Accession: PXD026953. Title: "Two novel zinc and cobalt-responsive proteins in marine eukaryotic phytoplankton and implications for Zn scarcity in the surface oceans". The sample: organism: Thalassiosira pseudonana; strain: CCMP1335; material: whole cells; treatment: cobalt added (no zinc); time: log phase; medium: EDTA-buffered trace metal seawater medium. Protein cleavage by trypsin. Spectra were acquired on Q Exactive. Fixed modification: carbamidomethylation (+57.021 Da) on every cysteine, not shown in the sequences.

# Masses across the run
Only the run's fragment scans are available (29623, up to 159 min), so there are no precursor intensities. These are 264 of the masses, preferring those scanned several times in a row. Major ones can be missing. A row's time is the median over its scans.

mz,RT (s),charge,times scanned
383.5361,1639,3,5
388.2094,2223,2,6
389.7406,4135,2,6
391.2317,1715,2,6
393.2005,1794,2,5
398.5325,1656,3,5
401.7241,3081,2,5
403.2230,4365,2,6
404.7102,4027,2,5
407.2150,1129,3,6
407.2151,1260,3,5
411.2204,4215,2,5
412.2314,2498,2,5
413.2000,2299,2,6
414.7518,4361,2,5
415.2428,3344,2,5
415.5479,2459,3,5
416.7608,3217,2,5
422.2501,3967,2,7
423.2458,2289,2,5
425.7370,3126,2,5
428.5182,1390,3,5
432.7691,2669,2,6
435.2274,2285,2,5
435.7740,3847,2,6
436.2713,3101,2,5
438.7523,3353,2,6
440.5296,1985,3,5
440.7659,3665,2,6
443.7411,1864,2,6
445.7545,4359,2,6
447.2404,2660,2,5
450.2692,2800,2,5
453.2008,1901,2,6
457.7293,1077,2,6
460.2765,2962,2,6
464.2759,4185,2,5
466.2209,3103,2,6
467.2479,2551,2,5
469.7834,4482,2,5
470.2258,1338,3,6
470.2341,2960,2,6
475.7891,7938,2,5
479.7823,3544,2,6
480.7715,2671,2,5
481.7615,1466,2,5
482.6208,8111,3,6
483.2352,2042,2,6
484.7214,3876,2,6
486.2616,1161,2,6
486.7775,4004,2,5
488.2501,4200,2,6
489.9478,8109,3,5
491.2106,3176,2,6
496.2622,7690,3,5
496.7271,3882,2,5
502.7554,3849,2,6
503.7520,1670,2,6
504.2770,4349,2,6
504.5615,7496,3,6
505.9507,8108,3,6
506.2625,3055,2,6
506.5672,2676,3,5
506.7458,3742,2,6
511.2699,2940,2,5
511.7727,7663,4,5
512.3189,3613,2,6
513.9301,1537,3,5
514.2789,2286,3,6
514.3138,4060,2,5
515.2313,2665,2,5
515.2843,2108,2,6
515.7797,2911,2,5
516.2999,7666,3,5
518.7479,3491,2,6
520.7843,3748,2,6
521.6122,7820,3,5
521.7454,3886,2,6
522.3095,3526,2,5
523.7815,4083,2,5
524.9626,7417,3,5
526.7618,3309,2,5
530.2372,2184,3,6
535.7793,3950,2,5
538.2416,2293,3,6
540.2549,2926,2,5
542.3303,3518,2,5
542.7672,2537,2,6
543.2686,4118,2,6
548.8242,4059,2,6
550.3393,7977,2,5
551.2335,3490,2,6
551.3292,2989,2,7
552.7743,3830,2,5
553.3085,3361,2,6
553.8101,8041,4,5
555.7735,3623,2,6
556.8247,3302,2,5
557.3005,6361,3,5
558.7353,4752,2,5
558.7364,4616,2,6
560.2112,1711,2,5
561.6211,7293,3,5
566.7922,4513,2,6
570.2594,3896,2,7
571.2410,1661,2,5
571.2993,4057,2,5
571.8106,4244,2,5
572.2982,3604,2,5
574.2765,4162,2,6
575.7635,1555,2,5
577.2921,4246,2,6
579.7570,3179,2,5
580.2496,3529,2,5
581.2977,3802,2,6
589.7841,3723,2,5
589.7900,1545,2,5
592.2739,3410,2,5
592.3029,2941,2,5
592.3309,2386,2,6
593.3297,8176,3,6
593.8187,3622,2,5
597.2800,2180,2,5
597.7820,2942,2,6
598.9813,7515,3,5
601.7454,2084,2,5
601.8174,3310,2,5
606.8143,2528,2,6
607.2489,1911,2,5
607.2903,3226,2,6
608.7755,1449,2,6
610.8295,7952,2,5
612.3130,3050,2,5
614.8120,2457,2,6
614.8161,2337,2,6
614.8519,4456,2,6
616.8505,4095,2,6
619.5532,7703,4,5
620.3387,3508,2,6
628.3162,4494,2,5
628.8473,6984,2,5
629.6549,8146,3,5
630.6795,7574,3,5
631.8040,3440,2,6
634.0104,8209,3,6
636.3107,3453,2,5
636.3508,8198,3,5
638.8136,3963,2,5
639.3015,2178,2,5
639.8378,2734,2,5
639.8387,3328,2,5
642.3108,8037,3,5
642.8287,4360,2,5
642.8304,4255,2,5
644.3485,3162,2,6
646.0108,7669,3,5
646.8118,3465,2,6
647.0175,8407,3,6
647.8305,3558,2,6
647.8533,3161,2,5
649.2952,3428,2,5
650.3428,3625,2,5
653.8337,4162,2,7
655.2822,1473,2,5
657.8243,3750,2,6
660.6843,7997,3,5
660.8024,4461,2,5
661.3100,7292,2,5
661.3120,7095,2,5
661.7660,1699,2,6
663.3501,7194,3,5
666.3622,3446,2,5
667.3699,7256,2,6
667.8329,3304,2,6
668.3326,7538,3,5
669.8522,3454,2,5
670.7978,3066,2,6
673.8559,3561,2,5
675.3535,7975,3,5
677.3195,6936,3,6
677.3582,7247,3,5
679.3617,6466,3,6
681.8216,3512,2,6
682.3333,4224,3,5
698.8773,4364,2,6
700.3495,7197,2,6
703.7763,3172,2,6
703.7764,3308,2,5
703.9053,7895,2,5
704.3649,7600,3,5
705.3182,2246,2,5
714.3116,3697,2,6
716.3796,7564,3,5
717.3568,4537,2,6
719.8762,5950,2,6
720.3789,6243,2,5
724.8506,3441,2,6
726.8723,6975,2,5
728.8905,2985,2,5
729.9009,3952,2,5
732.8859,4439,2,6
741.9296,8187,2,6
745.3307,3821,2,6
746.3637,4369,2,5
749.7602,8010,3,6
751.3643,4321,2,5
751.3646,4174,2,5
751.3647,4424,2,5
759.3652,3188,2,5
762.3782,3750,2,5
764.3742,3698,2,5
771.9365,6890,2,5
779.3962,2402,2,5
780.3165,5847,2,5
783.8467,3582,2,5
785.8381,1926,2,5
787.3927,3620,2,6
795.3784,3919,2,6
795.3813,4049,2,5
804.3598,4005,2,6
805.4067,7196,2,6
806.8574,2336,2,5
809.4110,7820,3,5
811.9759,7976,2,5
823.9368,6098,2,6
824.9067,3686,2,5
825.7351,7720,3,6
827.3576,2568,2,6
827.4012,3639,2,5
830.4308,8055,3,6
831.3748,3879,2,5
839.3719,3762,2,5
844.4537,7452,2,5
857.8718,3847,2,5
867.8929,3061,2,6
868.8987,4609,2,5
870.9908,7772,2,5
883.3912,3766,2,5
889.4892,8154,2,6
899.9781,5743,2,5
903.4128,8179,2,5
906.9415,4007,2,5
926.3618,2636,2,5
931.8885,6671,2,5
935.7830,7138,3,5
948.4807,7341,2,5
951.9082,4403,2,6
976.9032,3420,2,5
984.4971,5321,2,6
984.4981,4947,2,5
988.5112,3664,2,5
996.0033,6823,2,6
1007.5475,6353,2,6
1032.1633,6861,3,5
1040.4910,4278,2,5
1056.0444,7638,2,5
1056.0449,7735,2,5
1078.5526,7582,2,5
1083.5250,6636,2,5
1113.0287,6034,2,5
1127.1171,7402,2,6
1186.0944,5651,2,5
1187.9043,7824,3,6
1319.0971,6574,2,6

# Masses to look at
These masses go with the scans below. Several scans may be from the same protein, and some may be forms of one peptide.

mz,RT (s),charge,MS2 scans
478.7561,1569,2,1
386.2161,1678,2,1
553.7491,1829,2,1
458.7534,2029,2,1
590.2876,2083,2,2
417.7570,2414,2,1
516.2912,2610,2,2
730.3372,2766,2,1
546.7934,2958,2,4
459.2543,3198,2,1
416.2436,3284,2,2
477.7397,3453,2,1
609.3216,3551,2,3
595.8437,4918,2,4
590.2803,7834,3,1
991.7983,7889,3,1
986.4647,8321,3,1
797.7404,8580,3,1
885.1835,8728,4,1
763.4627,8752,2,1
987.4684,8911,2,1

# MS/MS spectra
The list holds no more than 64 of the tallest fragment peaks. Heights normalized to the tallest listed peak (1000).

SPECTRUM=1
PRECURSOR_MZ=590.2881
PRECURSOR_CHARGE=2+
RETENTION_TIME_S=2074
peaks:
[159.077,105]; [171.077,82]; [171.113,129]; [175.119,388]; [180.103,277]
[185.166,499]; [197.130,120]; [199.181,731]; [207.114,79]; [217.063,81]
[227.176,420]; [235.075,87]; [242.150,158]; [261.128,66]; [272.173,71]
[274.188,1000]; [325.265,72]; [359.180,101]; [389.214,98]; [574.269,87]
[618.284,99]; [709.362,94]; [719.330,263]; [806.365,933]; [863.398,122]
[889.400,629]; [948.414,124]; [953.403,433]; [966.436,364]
Putative peptide: LLM[+15.9949]STNDDVR
Probability correct: 99%
Protein: Importin subunit alpha (THAPSDRAFT_43097, B8CG63, Thalassiosira pseudonana)
Fragment ions: 175.119 (y1) | 199.181 (a2) | 217.063 (internal M[+15.9949]S-H2O) | 227.176 (b2) | 235.075 (internal M[+15.9949]S) | 261.128 (internal LM[+15.9949]) | 274.188 (y2) | 389.214 (y3) | 618.284 (y5) | 719.330 (y6) | 806.365 (y7) | 889.400 (y8-CH4SO) | 953.403 (y8)

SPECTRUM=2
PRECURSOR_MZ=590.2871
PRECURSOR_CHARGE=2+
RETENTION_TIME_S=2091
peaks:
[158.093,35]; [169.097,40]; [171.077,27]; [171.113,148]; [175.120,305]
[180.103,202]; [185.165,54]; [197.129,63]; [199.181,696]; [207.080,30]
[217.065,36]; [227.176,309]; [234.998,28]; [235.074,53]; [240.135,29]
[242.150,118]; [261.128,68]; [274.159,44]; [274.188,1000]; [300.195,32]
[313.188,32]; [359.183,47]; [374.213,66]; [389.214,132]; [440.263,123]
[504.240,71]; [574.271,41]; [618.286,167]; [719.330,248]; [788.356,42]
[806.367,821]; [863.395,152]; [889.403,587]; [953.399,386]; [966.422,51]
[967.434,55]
The same precursor as scan 1 and at about the same time. The peaks in common include scan 1's b2, y1, y2, y3, y5, y6, y7 and y8.
Putative peptide: LLM[+15.9949]STNDDVR
Probability correct: 99%
Protein: Importin subunit alpha (THAPSDRAFT_43097, B8CG63, Thalassiosira pseudonana)
Fragment ions: 158.093 (y1-NH3) | 175.120 (y1) | 199.181 (a2) | 207.080 (internal M[+15.9949]S-CO) | 217.065 (internal M[+15.9949]S-H2O) | 227.176 (b2) | 235.074 (internal M[+15.9949]S) | 261.128 (internal LM[+15.9949]) | 274.188 (y2) | 374.213 (b3) | 389.214 (y3) | 504.240 (y4) | 618.286 (y5) | 719.330 (y6) | 788.356 (y7-H2O) | 806.367 (y7) | 889.403 (y8-CH4SO) | 953.399 (y8)

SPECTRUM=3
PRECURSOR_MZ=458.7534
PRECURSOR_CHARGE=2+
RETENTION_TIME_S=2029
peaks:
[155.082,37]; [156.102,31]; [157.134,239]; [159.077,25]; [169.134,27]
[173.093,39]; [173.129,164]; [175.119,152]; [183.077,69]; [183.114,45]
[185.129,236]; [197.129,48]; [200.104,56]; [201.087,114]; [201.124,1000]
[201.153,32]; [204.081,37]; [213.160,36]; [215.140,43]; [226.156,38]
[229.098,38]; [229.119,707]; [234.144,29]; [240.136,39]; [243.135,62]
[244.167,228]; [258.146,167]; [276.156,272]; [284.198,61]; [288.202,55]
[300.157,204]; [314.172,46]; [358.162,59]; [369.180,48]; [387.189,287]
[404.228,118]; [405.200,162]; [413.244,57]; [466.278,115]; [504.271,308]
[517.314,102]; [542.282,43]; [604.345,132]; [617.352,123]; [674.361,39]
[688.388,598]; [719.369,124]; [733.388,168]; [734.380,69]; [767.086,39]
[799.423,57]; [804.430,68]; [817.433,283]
Putative peptide: VEAIVEEK
Probability correct: 99%
Protein: Cathepsin propeptide inhibitor domain-containing protein (THAPSDRAFT_4439, B8BZA2, Thalassiosira pseudonana)
Fragment ions: 157.134 (internal AI-CO) | 173.093 (internal EA-CO) | 183.077 (internal EA-H2O) | 185.129 (internal AI) | 201.087 (internal EA) | 201.124 (a2) | 213.160 (internal IV) | 229.119 (b2) | 258.146 (y2-H2O) | 276.156 (y2) | 284.198 (internal AIV) | 300.157 (b3) | 314.172 (internal EAI) | 358.162 (internal VEE) | 387.189 (y3-H2O) | 405.200 (y3) | 413.244 (b4) | 504.271 (y4) | 617.352 (y5) | 688.388 (y6) | 799.423 (y7-H2O) | 817.433 (y7)

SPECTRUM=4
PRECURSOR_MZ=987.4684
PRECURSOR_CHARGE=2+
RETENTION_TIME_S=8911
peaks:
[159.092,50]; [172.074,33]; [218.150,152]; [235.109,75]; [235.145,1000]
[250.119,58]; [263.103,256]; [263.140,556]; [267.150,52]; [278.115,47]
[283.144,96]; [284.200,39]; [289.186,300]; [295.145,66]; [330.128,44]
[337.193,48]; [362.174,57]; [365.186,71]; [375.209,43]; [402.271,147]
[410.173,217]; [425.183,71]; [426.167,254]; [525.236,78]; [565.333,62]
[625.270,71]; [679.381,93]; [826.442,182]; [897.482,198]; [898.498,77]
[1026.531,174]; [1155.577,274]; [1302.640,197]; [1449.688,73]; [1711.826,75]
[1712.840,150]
Putative peptide: VYFDFFEEAFNYIAAK
Probability correct: 99%
Protein: Aminoglycoside phosphotransferase domain-containing protein (THAPSDRAFT_25837, B8CG92, Thalassiosira pseudonana)
Fragment ions: 218.150 (y2) | 235.109 (internal FD-CO) | 235.145 (a2) | 250.119 (internal NY-CO) | 263.103 (internal FD) | 263.140 (b2) | 267.150 (internal FF-CO) | 278.115 (internal NY) | 289.186 (y3) | 295.145 (internal FF) | 330.128 (internal EEA) | 402.271 (y4) | 410.173 (internal FDF) | 425.183 (internal FNY) | 426.167 (internal YFD) | 525.236 (b4) | 565.333 (y5) | 679.381 (y6) | 826.442 (y7) | 897.482 (y8) | 1026.531 (y9) | 1155.577 (y10) | 1302.640 (y11) | 1449.688 (y12) | 1711.826 (y14) | 1712.840 (y14+i)

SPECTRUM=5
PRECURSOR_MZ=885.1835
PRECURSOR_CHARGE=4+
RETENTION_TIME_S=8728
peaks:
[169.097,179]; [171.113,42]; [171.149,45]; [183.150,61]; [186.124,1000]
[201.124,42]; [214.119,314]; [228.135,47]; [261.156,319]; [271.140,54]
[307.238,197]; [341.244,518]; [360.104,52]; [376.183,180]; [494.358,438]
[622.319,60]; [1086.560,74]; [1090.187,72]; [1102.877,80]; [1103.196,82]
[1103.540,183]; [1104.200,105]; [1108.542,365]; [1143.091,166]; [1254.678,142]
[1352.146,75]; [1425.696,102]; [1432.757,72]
Putative peptide: NVGCEDNQLSHLYTLVLRPDNTFEVFVDNK picked at isotope +1
Probability correct: 50%
Alternatives: NVGCEDNQLSHLYTLVLRPDN[+0.9840]TFEVFVDNK, probability 5%
Protein: Calreticulin-like protein (THAPSDRAFT_34810, B8C4G1, Thalassiosira pseudonana), if the peptide is right
Fragment ions for the first candidate: 186.124 (a2) | 201.124 (internal LS) | 214.119 (b2) | 261.156 (y2) | 271.140 (b3) | 376.183 (y3) | 622.319 (y5) | 1108.542 (y28(3+))

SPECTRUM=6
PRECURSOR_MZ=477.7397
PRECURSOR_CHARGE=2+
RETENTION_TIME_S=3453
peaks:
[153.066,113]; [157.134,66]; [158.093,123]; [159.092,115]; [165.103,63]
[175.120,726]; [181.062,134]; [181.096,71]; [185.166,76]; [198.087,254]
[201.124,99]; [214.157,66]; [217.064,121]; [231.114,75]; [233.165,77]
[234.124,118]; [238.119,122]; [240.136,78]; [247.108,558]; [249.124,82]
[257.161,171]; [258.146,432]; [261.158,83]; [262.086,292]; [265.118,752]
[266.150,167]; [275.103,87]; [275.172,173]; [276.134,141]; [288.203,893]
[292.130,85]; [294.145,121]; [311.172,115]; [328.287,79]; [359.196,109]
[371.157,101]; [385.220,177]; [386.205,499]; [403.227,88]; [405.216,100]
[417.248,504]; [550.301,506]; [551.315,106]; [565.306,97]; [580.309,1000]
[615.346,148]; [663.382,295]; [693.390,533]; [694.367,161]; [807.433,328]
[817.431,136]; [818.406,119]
Putative peptide: M[+15.9949]NLYELR
Probability correct: 99%
Protein: Proteasome subunit beta (PSB3, B8LDK1, Thalassiosira pseudonana)
Fragment ions: 158.093 (y1-NH3) | 175.120 (y1) | 198.087 (b2-CH4SO) | 262.086 (b2) | 288.203 (y2) | 311.172 (b3-CH4SO) | 417.248 (y3) | 580.309 (y4) | 693.390 (y5) | 807.433 (y6)

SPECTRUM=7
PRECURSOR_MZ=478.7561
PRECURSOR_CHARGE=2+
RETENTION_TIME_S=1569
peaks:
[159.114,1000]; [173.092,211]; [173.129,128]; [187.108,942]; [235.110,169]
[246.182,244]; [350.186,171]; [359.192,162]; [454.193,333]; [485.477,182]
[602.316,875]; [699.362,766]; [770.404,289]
Putative peptide: SVAPPGSDVK
Probability correct: 90%
Protein: Acetyl-coenzyme A synthetase (ACS2_2, B8BZT4, Thalassiosira pseudonana)
Fragment ions: 159.114 (a2) | 187.108 (b2) | 246.182 (y2) | 350.186 (y7(2+)) | 454.193 (internal PPGSD) | 602.316 (y6) | 699.362 (y7) | 770.404 (y8)

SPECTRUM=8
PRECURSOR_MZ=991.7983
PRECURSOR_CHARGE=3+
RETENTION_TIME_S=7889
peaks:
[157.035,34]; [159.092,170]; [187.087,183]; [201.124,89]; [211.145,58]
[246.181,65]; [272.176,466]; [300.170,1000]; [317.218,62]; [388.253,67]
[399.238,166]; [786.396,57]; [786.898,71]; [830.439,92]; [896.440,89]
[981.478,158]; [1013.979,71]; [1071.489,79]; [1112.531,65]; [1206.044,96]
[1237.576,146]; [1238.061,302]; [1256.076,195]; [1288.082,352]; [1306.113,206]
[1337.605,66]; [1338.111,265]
Putative peptide: LWVTGEFDSM[+15.9949]GYPRPEFDADQGAAAVK
Probability correct: 90%
Protein: Uncharacterized protein (THAPSDRAFT_25840, B8CG97, Thalassiosira pseudonana)
Fragment ions: 159.092 (imm W) | 201.124 (internal VT) | 246.181 (y2) | 272.176 (a2) | 300.170 (b2) | 317.218 (y3) | 388.253 (y4) | 399.238 (b3) | 786.396 (y15(2+)) | 786.898 (y15(2+)+i) | 830.439 (y9) | 896.440 (y17(2+)) | 1256.076 (y24-CH4SO(2+)) | 1288.082 (y24(2+)) | 1337.605 (y25(2+))

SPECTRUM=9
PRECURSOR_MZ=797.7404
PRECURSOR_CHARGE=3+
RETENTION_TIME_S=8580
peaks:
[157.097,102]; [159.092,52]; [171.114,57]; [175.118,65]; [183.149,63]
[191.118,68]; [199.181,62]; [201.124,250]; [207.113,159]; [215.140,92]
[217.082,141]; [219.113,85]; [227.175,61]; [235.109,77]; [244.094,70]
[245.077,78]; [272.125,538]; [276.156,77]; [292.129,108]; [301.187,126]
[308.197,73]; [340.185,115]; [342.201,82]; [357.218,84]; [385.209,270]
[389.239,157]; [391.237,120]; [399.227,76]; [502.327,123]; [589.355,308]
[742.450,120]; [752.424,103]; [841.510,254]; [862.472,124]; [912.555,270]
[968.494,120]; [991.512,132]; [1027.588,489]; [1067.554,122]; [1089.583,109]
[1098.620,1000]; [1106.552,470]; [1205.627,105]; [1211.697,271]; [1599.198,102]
Putative peptide: FAPPLTITESEVDECLSIIEK
Probability correct: 90%
Protein: Ornithine aminotransferase (THAPSDRAFT_27892, B8BZE7, Thalassiosira pseudonana)
Fragment ions: 191.118 (a2) | 219.113 (b2) | 276.156 (y2) | 308.197 (internal PPL) | 389.239 (y3) | 502.327 (y4) | 589.355 (y5) | 862.472 (y7) | 991.512 (y8) | 1106.552 (y9) | 1205.627 (y10)

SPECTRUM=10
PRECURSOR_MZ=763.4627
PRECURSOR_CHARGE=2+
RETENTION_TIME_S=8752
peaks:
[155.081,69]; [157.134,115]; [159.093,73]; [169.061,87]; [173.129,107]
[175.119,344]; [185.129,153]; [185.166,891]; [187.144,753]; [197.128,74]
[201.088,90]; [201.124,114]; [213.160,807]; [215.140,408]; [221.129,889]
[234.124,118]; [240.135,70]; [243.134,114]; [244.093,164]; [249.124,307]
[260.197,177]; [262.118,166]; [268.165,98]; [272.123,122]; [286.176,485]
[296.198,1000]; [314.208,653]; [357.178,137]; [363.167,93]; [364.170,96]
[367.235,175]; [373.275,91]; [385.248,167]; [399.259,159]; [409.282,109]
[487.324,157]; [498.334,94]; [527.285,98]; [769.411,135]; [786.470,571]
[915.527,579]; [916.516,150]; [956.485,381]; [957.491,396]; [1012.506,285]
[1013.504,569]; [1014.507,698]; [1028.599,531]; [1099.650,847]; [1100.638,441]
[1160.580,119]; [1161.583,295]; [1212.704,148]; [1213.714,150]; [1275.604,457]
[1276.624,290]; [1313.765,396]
Putative peptide: IVTIALEGLENILK
Probability correct: 99%
Protein: Importin subunit alpha (THAPSDRAFT_43097, B8CG63, Thalassiosira pseudonana)
Fragment ions: 157.134 (internal IA-CO) | 173.129 (internal VT-CO) | 185.129 (internal IA) | 185.166 (a2) | 187.144 (internal TI-CO) | 197.128 (internal TI-H2O) | 201.124 (internal VT) | 213.160 (b2) | 215.140 (internal TI) | 243.134 (internal LE) | 244.093 (internal EN) | 260.197 (y2) | 268.165 (internal TIA-H2O) | 286.176 (internal TIA) | 296.198 (b3-H2O) | 314.208 (b3) | 357.178 (internal LEN) | 373.275 (y3) | 385.248 (internal VTIA) | 399.259 (internal TIAL) | 409.282 (b4-H2O) | 487.324 (y4) | 498.334 (b5) | 786.470 (y7) | 915.527 (y8) | 1028.599 (y9) | 1099.650 (y10) | 1212.704 (y11) | 1213.714 (y11+i) | 1313.765 (y12)

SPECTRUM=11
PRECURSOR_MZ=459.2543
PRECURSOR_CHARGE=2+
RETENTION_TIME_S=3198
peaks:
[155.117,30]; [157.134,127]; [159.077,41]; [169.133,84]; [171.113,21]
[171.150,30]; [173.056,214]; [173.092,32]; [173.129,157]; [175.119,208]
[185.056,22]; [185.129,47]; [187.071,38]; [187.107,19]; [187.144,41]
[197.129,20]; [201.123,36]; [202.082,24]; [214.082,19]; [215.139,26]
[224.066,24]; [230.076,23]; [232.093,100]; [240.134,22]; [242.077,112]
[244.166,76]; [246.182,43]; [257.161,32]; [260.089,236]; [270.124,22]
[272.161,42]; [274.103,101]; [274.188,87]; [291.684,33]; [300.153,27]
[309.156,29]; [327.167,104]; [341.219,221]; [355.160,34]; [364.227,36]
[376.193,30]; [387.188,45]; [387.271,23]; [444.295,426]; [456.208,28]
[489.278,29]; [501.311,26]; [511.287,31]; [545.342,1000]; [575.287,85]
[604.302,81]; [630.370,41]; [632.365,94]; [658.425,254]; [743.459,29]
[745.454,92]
Putative peptide: DGSITGIVR
Probability correct: 99%
Protein: Cathepsin propeptide inhibitor domain-containing protein (THAPSDRAFT_4439, B8BZA2, Thalassiosira pseudonana)
Fragment ions: 159.077 (internal TG) | 171.113 (internal GI) | 173.056 (b2) | 173.129 (internal SI-CO) | 175.119 (y1) | 187.144 (internal IT-CO) | 197.129 (internal IT-H2O) | 201.123 (internal SI) | 215.139 (internal IT) | 232.093 (a3) | 242.077 (b3-H2O) | 257.161 (y2-NH3) | 260.089 (b3) | 272.161 (internal ITG) | 274.188 (y2) | 355.160 (b4-H2O) | 364.227 (y7-H2O(2+)) | 387.271 (y3) | 444.295 (y4) | 456.208 (b5-H2O) | 545.342 (y5) | 658.425 (y6) | 745.454 (y7)

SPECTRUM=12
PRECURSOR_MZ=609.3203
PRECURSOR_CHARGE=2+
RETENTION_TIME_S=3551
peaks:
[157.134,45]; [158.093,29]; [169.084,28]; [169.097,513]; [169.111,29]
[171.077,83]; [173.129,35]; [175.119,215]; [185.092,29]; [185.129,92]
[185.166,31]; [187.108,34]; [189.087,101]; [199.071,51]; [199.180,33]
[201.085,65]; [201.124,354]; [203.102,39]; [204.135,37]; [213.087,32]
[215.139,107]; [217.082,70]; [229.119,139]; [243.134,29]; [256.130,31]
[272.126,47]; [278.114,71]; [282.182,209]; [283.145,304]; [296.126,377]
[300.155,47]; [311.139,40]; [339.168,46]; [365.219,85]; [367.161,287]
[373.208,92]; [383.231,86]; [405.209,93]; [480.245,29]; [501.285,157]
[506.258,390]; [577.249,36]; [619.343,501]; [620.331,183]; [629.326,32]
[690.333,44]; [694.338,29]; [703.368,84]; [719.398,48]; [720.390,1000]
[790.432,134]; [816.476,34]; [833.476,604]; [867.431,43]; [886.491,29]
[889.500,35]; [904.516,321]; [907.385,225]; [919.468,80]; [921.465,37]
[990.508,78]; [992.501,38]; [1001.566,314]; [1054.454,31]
Putative peptide: ESPALTLTTER
Probability correct: 99%
Protein: Peptidase M10 metallopeptidase domain-containing protein (THAPSDRAFT_4985, B8C1M7, Thalassiosira pseudonana)
Fragment ions: 157.134 (internal AL-CO) | 158.093 (y1-NH3) | 169.097 (internal PA) | 175.119 (y1) | 185.092 (internal SP) | 185.129 (internal AL) | 189.087 (a2) | 199.071 (b2-H2O) | 203.102 (internal TT) | 215.139 (internal LT) | 217.082 (b2) | 256.130 (internal SPA) | 282.182 (internal PAL) | 296.126 (b3-H2O) | 367.161 (b4-H2O) | 383.231 (internal PALT) | 405.209 (y3) | 480.245 (b5-H2O) | 501.285 (y9(2+)) | 506.258 (y4) | 619.343 (y5) | 703.368 (y6-NH3) | 720.390 (y6) | 833.476 (y7) | 904.516 (y8) | 1001.566 (y9)

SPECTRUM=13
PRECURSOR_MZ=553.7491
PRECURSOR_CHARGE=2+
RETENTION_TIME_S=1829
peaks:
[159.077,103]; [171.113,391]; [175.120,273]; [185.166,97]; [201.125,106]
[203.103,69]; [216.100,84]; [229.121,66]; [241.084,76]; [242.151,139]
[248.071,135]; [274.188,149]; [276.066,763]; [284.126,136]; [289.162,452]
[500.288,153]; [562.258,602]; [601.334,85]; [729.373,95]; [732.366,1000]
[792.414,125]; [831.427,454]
Putative peptide: DCVGIASDNR
Probability correct: 99%
Protein: Proteasome subunit beta (PSB3, B8LDK1, Thalassiosira pseudonana)
Fragment ions: 159.077 (internal AS) | 171.113 (internal GI) | 175.120 (y1) | 242.151 (internal GIA) | 248.071 (a2) | 276.066 (b2) | 289.162 (y2) | 562.258 (y5) | 732.366 (y7) | 831.427 (y8)

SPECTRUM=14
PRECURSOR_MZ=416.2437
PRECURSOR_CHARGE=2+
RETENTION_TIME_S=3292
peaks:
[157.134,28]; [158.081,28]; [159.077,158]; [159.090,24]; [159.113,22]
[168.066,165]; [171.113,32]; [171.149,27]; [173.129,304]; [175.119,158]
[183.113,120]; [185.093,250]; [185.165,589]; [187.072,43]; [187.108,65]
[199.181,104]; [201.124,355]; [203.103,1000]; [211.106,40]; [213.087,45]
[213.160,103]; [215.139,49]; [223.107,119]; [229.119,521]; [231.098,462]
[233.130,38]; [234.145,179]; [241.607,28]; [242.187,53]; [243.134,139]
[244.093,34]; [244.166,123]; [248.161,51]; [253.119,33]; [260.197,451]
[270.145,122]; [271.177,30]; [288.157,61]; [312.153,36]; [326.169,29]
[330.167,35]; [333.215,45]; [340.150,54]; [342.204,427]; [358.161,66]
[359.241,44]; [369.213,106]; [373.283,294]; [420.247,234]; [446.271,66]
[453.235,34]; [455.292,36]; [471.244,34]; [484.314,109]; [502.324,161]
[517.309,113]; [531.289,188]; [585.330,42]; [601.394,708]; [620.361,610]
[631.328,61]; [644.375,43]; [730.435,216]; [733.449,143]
Putative peptide: TEVELLK
Probability correct: 95%
Fragment ions: 203.103 (a2) | 213.087 (b2-H2O) | 231.098 (b2) | 242.187 (y2-H2O) | 260.197 (y2) | 312.153 (b3-H2O) | 330.167 (b3) | 340.150 (internal EVE-H2O) | 342.204 (internal VEL) | 358.161 (internal EVE) | 373.283 (y3) | 471.244 (internal EVEL) | 484.314 (y4-H2O) | 502.324 (y4) | 601.394 (y5) | 730.435 (y6)

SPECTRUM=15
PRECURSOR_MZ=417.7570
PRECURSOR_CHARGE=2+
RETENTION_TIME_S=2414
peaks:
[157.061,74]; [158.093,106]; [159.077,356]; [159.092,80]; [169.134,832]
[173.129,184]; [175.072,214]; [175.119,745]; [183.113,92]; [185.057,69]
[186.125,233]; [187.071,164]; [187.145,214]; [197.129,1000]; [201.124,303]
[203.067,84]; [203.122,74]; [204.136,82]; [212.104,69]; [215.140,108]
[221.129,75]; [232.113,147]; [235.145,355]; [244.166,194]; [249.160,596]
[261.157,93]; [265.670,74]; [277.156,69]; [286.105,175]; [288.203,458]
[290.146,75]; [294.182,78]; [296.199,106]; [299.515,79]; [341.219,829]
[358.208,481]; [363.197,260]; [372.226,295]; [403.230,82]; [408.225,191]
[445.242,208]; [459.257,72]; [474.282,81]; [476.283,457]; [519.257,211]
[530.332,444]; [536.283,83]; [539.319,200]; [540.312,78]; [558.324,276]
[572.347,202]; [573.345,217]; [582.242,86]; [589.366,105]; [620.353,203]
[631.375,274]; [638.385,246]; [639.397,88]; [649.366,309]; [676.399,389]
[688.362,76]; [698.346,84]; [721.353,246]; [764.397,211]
Putative peptide: PVVPTPPK
Probability correct: 90%
Protein: Cathepsin propeptide inhibitor domain-containing protein (THAPSDRAFT_4439, B8BZA2, Thalassiosira pseudonana)
Fragment ions: 169.134 (a2) | 197.129 (b2) | 244.166 (y2) | 261.157 (y5-H2O(2+)) | 296.199 (b3) | 341.219 (y3) | 476.283 (b5-H2O) | 539.319 (y5) | 573.345 (b6-H2O) | 638.385 (y6)

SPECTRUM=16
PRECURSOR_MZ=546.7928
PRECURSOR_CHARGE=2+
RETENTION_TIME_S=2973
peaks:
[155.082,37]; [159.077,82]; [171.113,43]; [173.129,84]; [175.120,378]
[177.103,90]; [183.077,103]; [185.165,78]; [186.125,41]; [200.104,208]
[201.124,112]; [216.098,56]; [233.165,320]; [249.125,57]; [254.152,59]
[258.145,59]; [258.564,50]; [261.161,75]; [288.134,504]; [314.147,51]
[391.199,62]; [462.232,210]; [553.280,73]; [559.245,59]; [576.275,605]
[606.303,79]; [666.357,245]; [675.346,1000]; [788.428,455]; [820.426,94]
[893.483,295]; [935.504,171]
Putative peptide: AQNIITNYR
Probability correct: 80%
Protein: Peptidase S9 prolyl oligopeptidase catalytic domain-containing protein (THAPSDRAFT_8775, B8LC05, Thalassiosira pseudonana), if the peptide is right
Fragment ions: 175.120 (y1) | 183.077 (b2-NH3) | 200.104 (b2) | 314.147 (b3) | 553.280 (y4) | 666.357 (y5) | 893.483 (y7)

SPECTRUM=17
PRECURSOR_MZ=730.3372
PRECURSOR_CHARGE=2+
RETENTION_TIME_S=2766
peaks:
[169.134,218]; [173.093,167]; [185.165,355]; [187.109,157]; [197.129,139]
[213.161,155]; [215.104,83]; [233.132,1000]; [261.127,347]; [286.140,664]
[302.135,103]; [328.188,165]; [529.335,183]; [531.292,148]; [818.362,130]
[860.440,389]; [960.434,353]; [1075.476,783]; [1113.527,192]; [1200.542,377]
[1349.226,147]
Putative peptide: IGDVDNDAELNER
Probability correct: 90%
Protein: Peptidase S9 prolyl oligopeptidase catalytic domain-containing protein (THAPSDRAFT_8775, B8LC05, Thalassiosira pseudonana)
Fragment ions: 286.140 (b3) | 531.292 (y4) | 960.434 (y8) | 1075.476 (y9)

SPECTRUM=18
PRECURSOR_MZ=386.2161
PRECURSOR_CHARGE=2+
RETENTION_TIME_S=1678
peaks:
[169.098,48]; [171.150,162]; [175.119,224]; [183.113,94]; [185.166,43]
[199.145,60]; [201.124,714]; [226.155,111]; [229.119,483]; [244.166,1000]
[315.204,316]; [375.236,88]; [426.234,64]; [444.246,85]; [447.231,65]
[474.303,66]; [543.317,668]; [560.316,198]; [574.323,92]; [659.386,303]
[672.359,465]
Putative peptide: VEVEAPK
Probability correct: 99%
Protein: Cathepsin propeptide inhibitor domain-containing protein (THAPSDRAFT_4439, B8BZA2, Thalassiosira pseudonana)
Fragment ions: 169.098 (internal AP) | 201.124 (a2) | 226.155 (y2-H2O) | 229.119 (b2) | 244.166 (y2) | 315.204 (y3) | 426.234 (y4-H2O) | 444.246 (y4) | 543.317 (y5) | 672.359 (y6)

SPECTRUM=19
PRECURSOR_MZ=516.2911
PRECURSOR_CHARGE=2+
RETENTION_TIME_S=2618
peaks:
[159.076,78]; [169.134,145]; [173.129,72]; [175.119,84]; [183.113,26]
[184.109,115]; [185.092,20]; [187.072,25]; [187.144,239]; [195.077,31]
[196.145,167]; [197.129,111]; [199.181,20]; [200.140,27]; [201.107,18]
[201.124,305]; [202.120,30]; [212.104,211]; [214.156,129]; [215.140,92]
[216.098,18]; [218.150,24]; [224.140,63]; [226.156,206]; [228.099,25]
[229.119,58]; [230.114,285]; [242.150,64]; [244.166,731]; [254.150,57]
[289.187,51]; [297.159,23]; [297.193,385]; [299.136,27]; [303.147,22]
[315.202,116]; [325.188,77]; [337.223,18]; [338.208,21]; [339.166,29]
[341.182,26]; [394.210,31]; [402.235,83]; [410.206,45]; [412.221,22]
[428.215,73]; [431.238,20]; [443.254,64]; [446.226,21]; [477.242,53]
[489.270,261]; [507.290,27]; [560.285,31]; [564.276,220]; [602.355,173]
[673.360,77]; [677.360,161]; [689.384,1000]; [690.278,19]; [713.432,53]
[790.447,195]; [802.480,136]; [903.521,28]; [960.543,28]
Putative peptide: AGTISISSAPK
Probability correct: 99%
Protein: Cathepsin propeptide inhibitor domain-containing protein (THAPSDRAFT_4439, B8BZA2, Thalassiosira pseudonana)
Fragment ions: 159.076 (internal GT) | 173.129 (internal IS-CO) | 183.113 (internal IS-H2O) | 187.144 (internal TI-CO) | 197.129 (internal TI-H2O) | 201.124 (internal IS) | 202.120 (a3) | 212.104 (b3-H2O) | 215.140 (internal TI) | 226.156 (y2-H2O) | 230.114 (b3) | 244.166 (y2) | 297.193 (y3-H2O) | 315.202 (y3) | 325.188 (b4-H2O) | 402.235 (y4) | 412.221 (b5-H2O) | 443.254 (y9-H2O(2+)) | 489.270 (y5) | 507.290 (parent-H2O(2+)) | 602.355 (y6) | 689.384 (y7) | 802.480 (y8) | 903.521 (y9) | 960.543 (y10)

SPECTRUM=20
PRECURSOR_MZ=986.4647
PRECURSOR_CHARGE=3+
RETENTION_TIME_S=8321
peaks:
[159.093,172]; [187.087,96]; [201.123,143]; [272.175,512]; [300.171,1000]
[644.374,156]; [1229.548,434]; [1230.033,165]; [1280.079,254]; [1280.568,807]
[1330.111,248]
Putative peptide: LWVTGEFDSMGYPRPEFDADQGAAAVK
Probability correct: 60%
Protein: Uncharacterized protein (THAPSDRAFT_25840, B8CG97, Thalassiosira pseudonana), if the peptide is right
Fragment ions: 159.093 (imm W) | 201.123 (internal VT) | 272.175 (a2) | 300.171 (b2) | 644.374 (y7) | 1229.548 (y23(2+)) | 1280.079 (y24(2+))

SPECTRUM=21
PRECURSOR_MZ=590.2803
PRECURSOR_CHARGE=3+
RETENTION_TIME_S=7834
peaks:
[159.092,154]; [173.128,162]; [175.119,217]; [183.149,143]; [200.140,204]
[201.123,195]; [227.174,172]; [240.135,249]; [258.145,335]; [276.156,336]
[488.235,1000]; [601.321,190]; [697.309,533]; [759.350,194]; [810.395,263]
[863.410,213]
Putative peptide: SGKLEDEFDFLPDEK
Probability correct: 90%
Protein: Calreticulin-like protein (THAPSDRAFT_34810, B8C4G1, Thalassiosira pseudonana)
Fragment ions: 258.145 (b5(2+)) | 276.156 (y2) | 488.235 (y4) | 601.321 (y5) | 759.350 (b7) | 863.410 (y7)

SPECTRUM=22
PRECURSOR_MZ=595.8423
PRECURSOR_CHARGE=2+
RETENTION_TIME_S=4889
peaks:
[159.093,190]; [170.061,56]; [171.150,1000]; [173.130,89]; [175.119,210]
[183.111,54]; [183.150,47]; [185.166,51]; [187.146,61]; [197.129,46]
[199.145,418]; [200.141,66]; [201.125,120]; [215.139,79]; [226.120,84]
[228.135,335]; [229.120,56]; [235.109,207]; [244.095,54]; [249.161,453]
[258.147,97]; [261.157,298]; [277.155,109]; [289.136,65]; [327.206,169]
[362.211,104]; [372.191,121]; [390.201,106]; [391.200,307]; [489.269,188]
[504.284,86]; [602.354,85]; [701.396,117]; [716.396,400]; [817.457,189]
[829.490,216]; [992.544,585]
Putative peptide: VVYINLVENK
Probability correct: 99%
Protein: Uncharacterized protein (THAPSDRAFT_25840, B8CG97, Thalassiosira pseudonana)
Fragment ions: 171.150 (a2) | 199.145 (b2) | 200.141 (internal IN-CO) | 201.125 (internal VE-CO) | 228.135 (internal IN) | 229.120 (internal VE) | 244.095 (internal EN) | 249.161 (internal YI-CO) | 261.157 (y2) | 277.155 (internal YI) | 327.206 (internal NLV) | 362.211 (b3) | 372.191 (y3-H2O) | 390.201 (y3) | 391.200 (internal YIN) | 489.269 (y4) | 504.284 (internal YINL) | 602.354 (y5) | 716.396 (y6) | 992.544 (y8)

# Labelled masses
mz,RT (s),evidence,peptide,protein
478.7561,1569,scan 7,SVAPPGSDVK,Acetyl-coenzyme A synthetase (B8BZT4)
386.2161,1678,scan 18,VEVEAPK,Cathepsin propeptide inhibitor domain-containing protein (B8BZA2)
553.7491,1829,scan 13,DCVGIASDNR,PSB3
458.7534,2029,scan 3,VEAIVEEK,Cathepsin propeptide inhibitor domain-containing protein (B8BZA2)
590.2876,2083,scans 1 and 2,LLM[+15.9949]STNDDVR,Importin subunit alpha (B8CG63)
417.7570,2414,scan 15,PVVPTPPK,Cathepsin propeptide inhibitor domain-containing protein (B8BZA2)
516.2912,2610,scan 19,AGTISISSAPK,Cathepsin propeptide inhibitor domain-containing protein (B8BZA2)
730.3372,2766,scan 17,IGDVDNDAELNER,Peptidase S9 prolyl oligopeptidase catalytic domain-containing protein (B8LC05)
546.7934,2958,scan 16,AQNIITNYR (uncertain),"Peptidase S9 prolyl oligopeptidase catalytic domain-containing protein (B8LC05), if the peptide is right"
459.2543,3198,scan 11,DGSITGIVR,Cathepsin propeptide inhibitor domain-containing protein (B8BZA2)
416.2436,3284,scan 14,TEVELLK,-
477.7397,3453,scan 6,M[+15.9949]NLYELR,PSB3
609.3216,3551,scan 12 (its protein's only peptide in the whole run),ESPALTLTTER,Peptidase M10 metallopeptidase domain-containing protein (B8C1M7) (rests on one peptide)
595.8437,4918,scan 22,VVYINLVENK,Uncharacterized protein (B8CG97)
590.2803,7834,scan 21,SGKLEDEFDFLPDEK,Calreticulin-like protein (B8C4G1)
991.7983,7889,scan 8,LWVTGEFDSM[+15.9949]GYPRPEFDADQGAAAVK,Uncharacterized protein (B8CG97)
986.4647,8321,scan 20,LWVTGEFDSMGYPRPEFDADQGAAAVK (uncertain),"Uncharacterized protein (B8CG97), if the peptide is right"
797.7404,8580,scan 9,FAPPLTITESEVDECLSIIEK,Ornithine aminotransferase (B8BZE7)
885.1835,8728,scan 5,NVGCEDNQLSHLYTLVLRPDNTFEVFVDNK picked at isotope +1 (only a guess),"Calreticulin-like protein (B8C4G1), if the peptide is right"
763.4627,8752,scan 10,IVTIALEGLENILK,Importin subunit alpha (B8CG63)
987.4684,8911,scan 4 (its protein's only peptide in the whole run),VYFDFFEEAFNYIAAK,Aminoglycoside phosphotransferase domain-containing protein (B8CG92) (rests on one peptide)

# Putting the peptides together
- Scans 1, 2 and 10: 2 peptides of Importin subunit alpha (THAPSDRAFT_43097, B8CG63, Thalassiosira pseudonana). These scans cover residues 191-200 and 452-465 of its 560 residues.
- Scans 3, 11, 15, 18 and 19: 5 peptides of Cathepsin propeptide inhibitor domain-containing protein (THAPSDRAFT_4439, B8BZA2, Thalassiosira pseudonana). These scans cover residues 289-296, 406-413, 813-823, 882-888 and 953-961 of its 998 residues.
- Scans 6 and 13: 2 peptides of Proteasome subunit beta (PSB3, B8LDK1, Thalassiosira pseudonana). These scans cover residues 18-27 and 71-77 of its 204 residues.
- Scans 8 and 22: 2 peptides of Uncharacterized protein (THAPSDRAFT_25840, B8CG97, Thalassiosira pseudonana). These scans cover residues 135-161 and 178-187 of its 237 residues. Scan 20 may belong here too.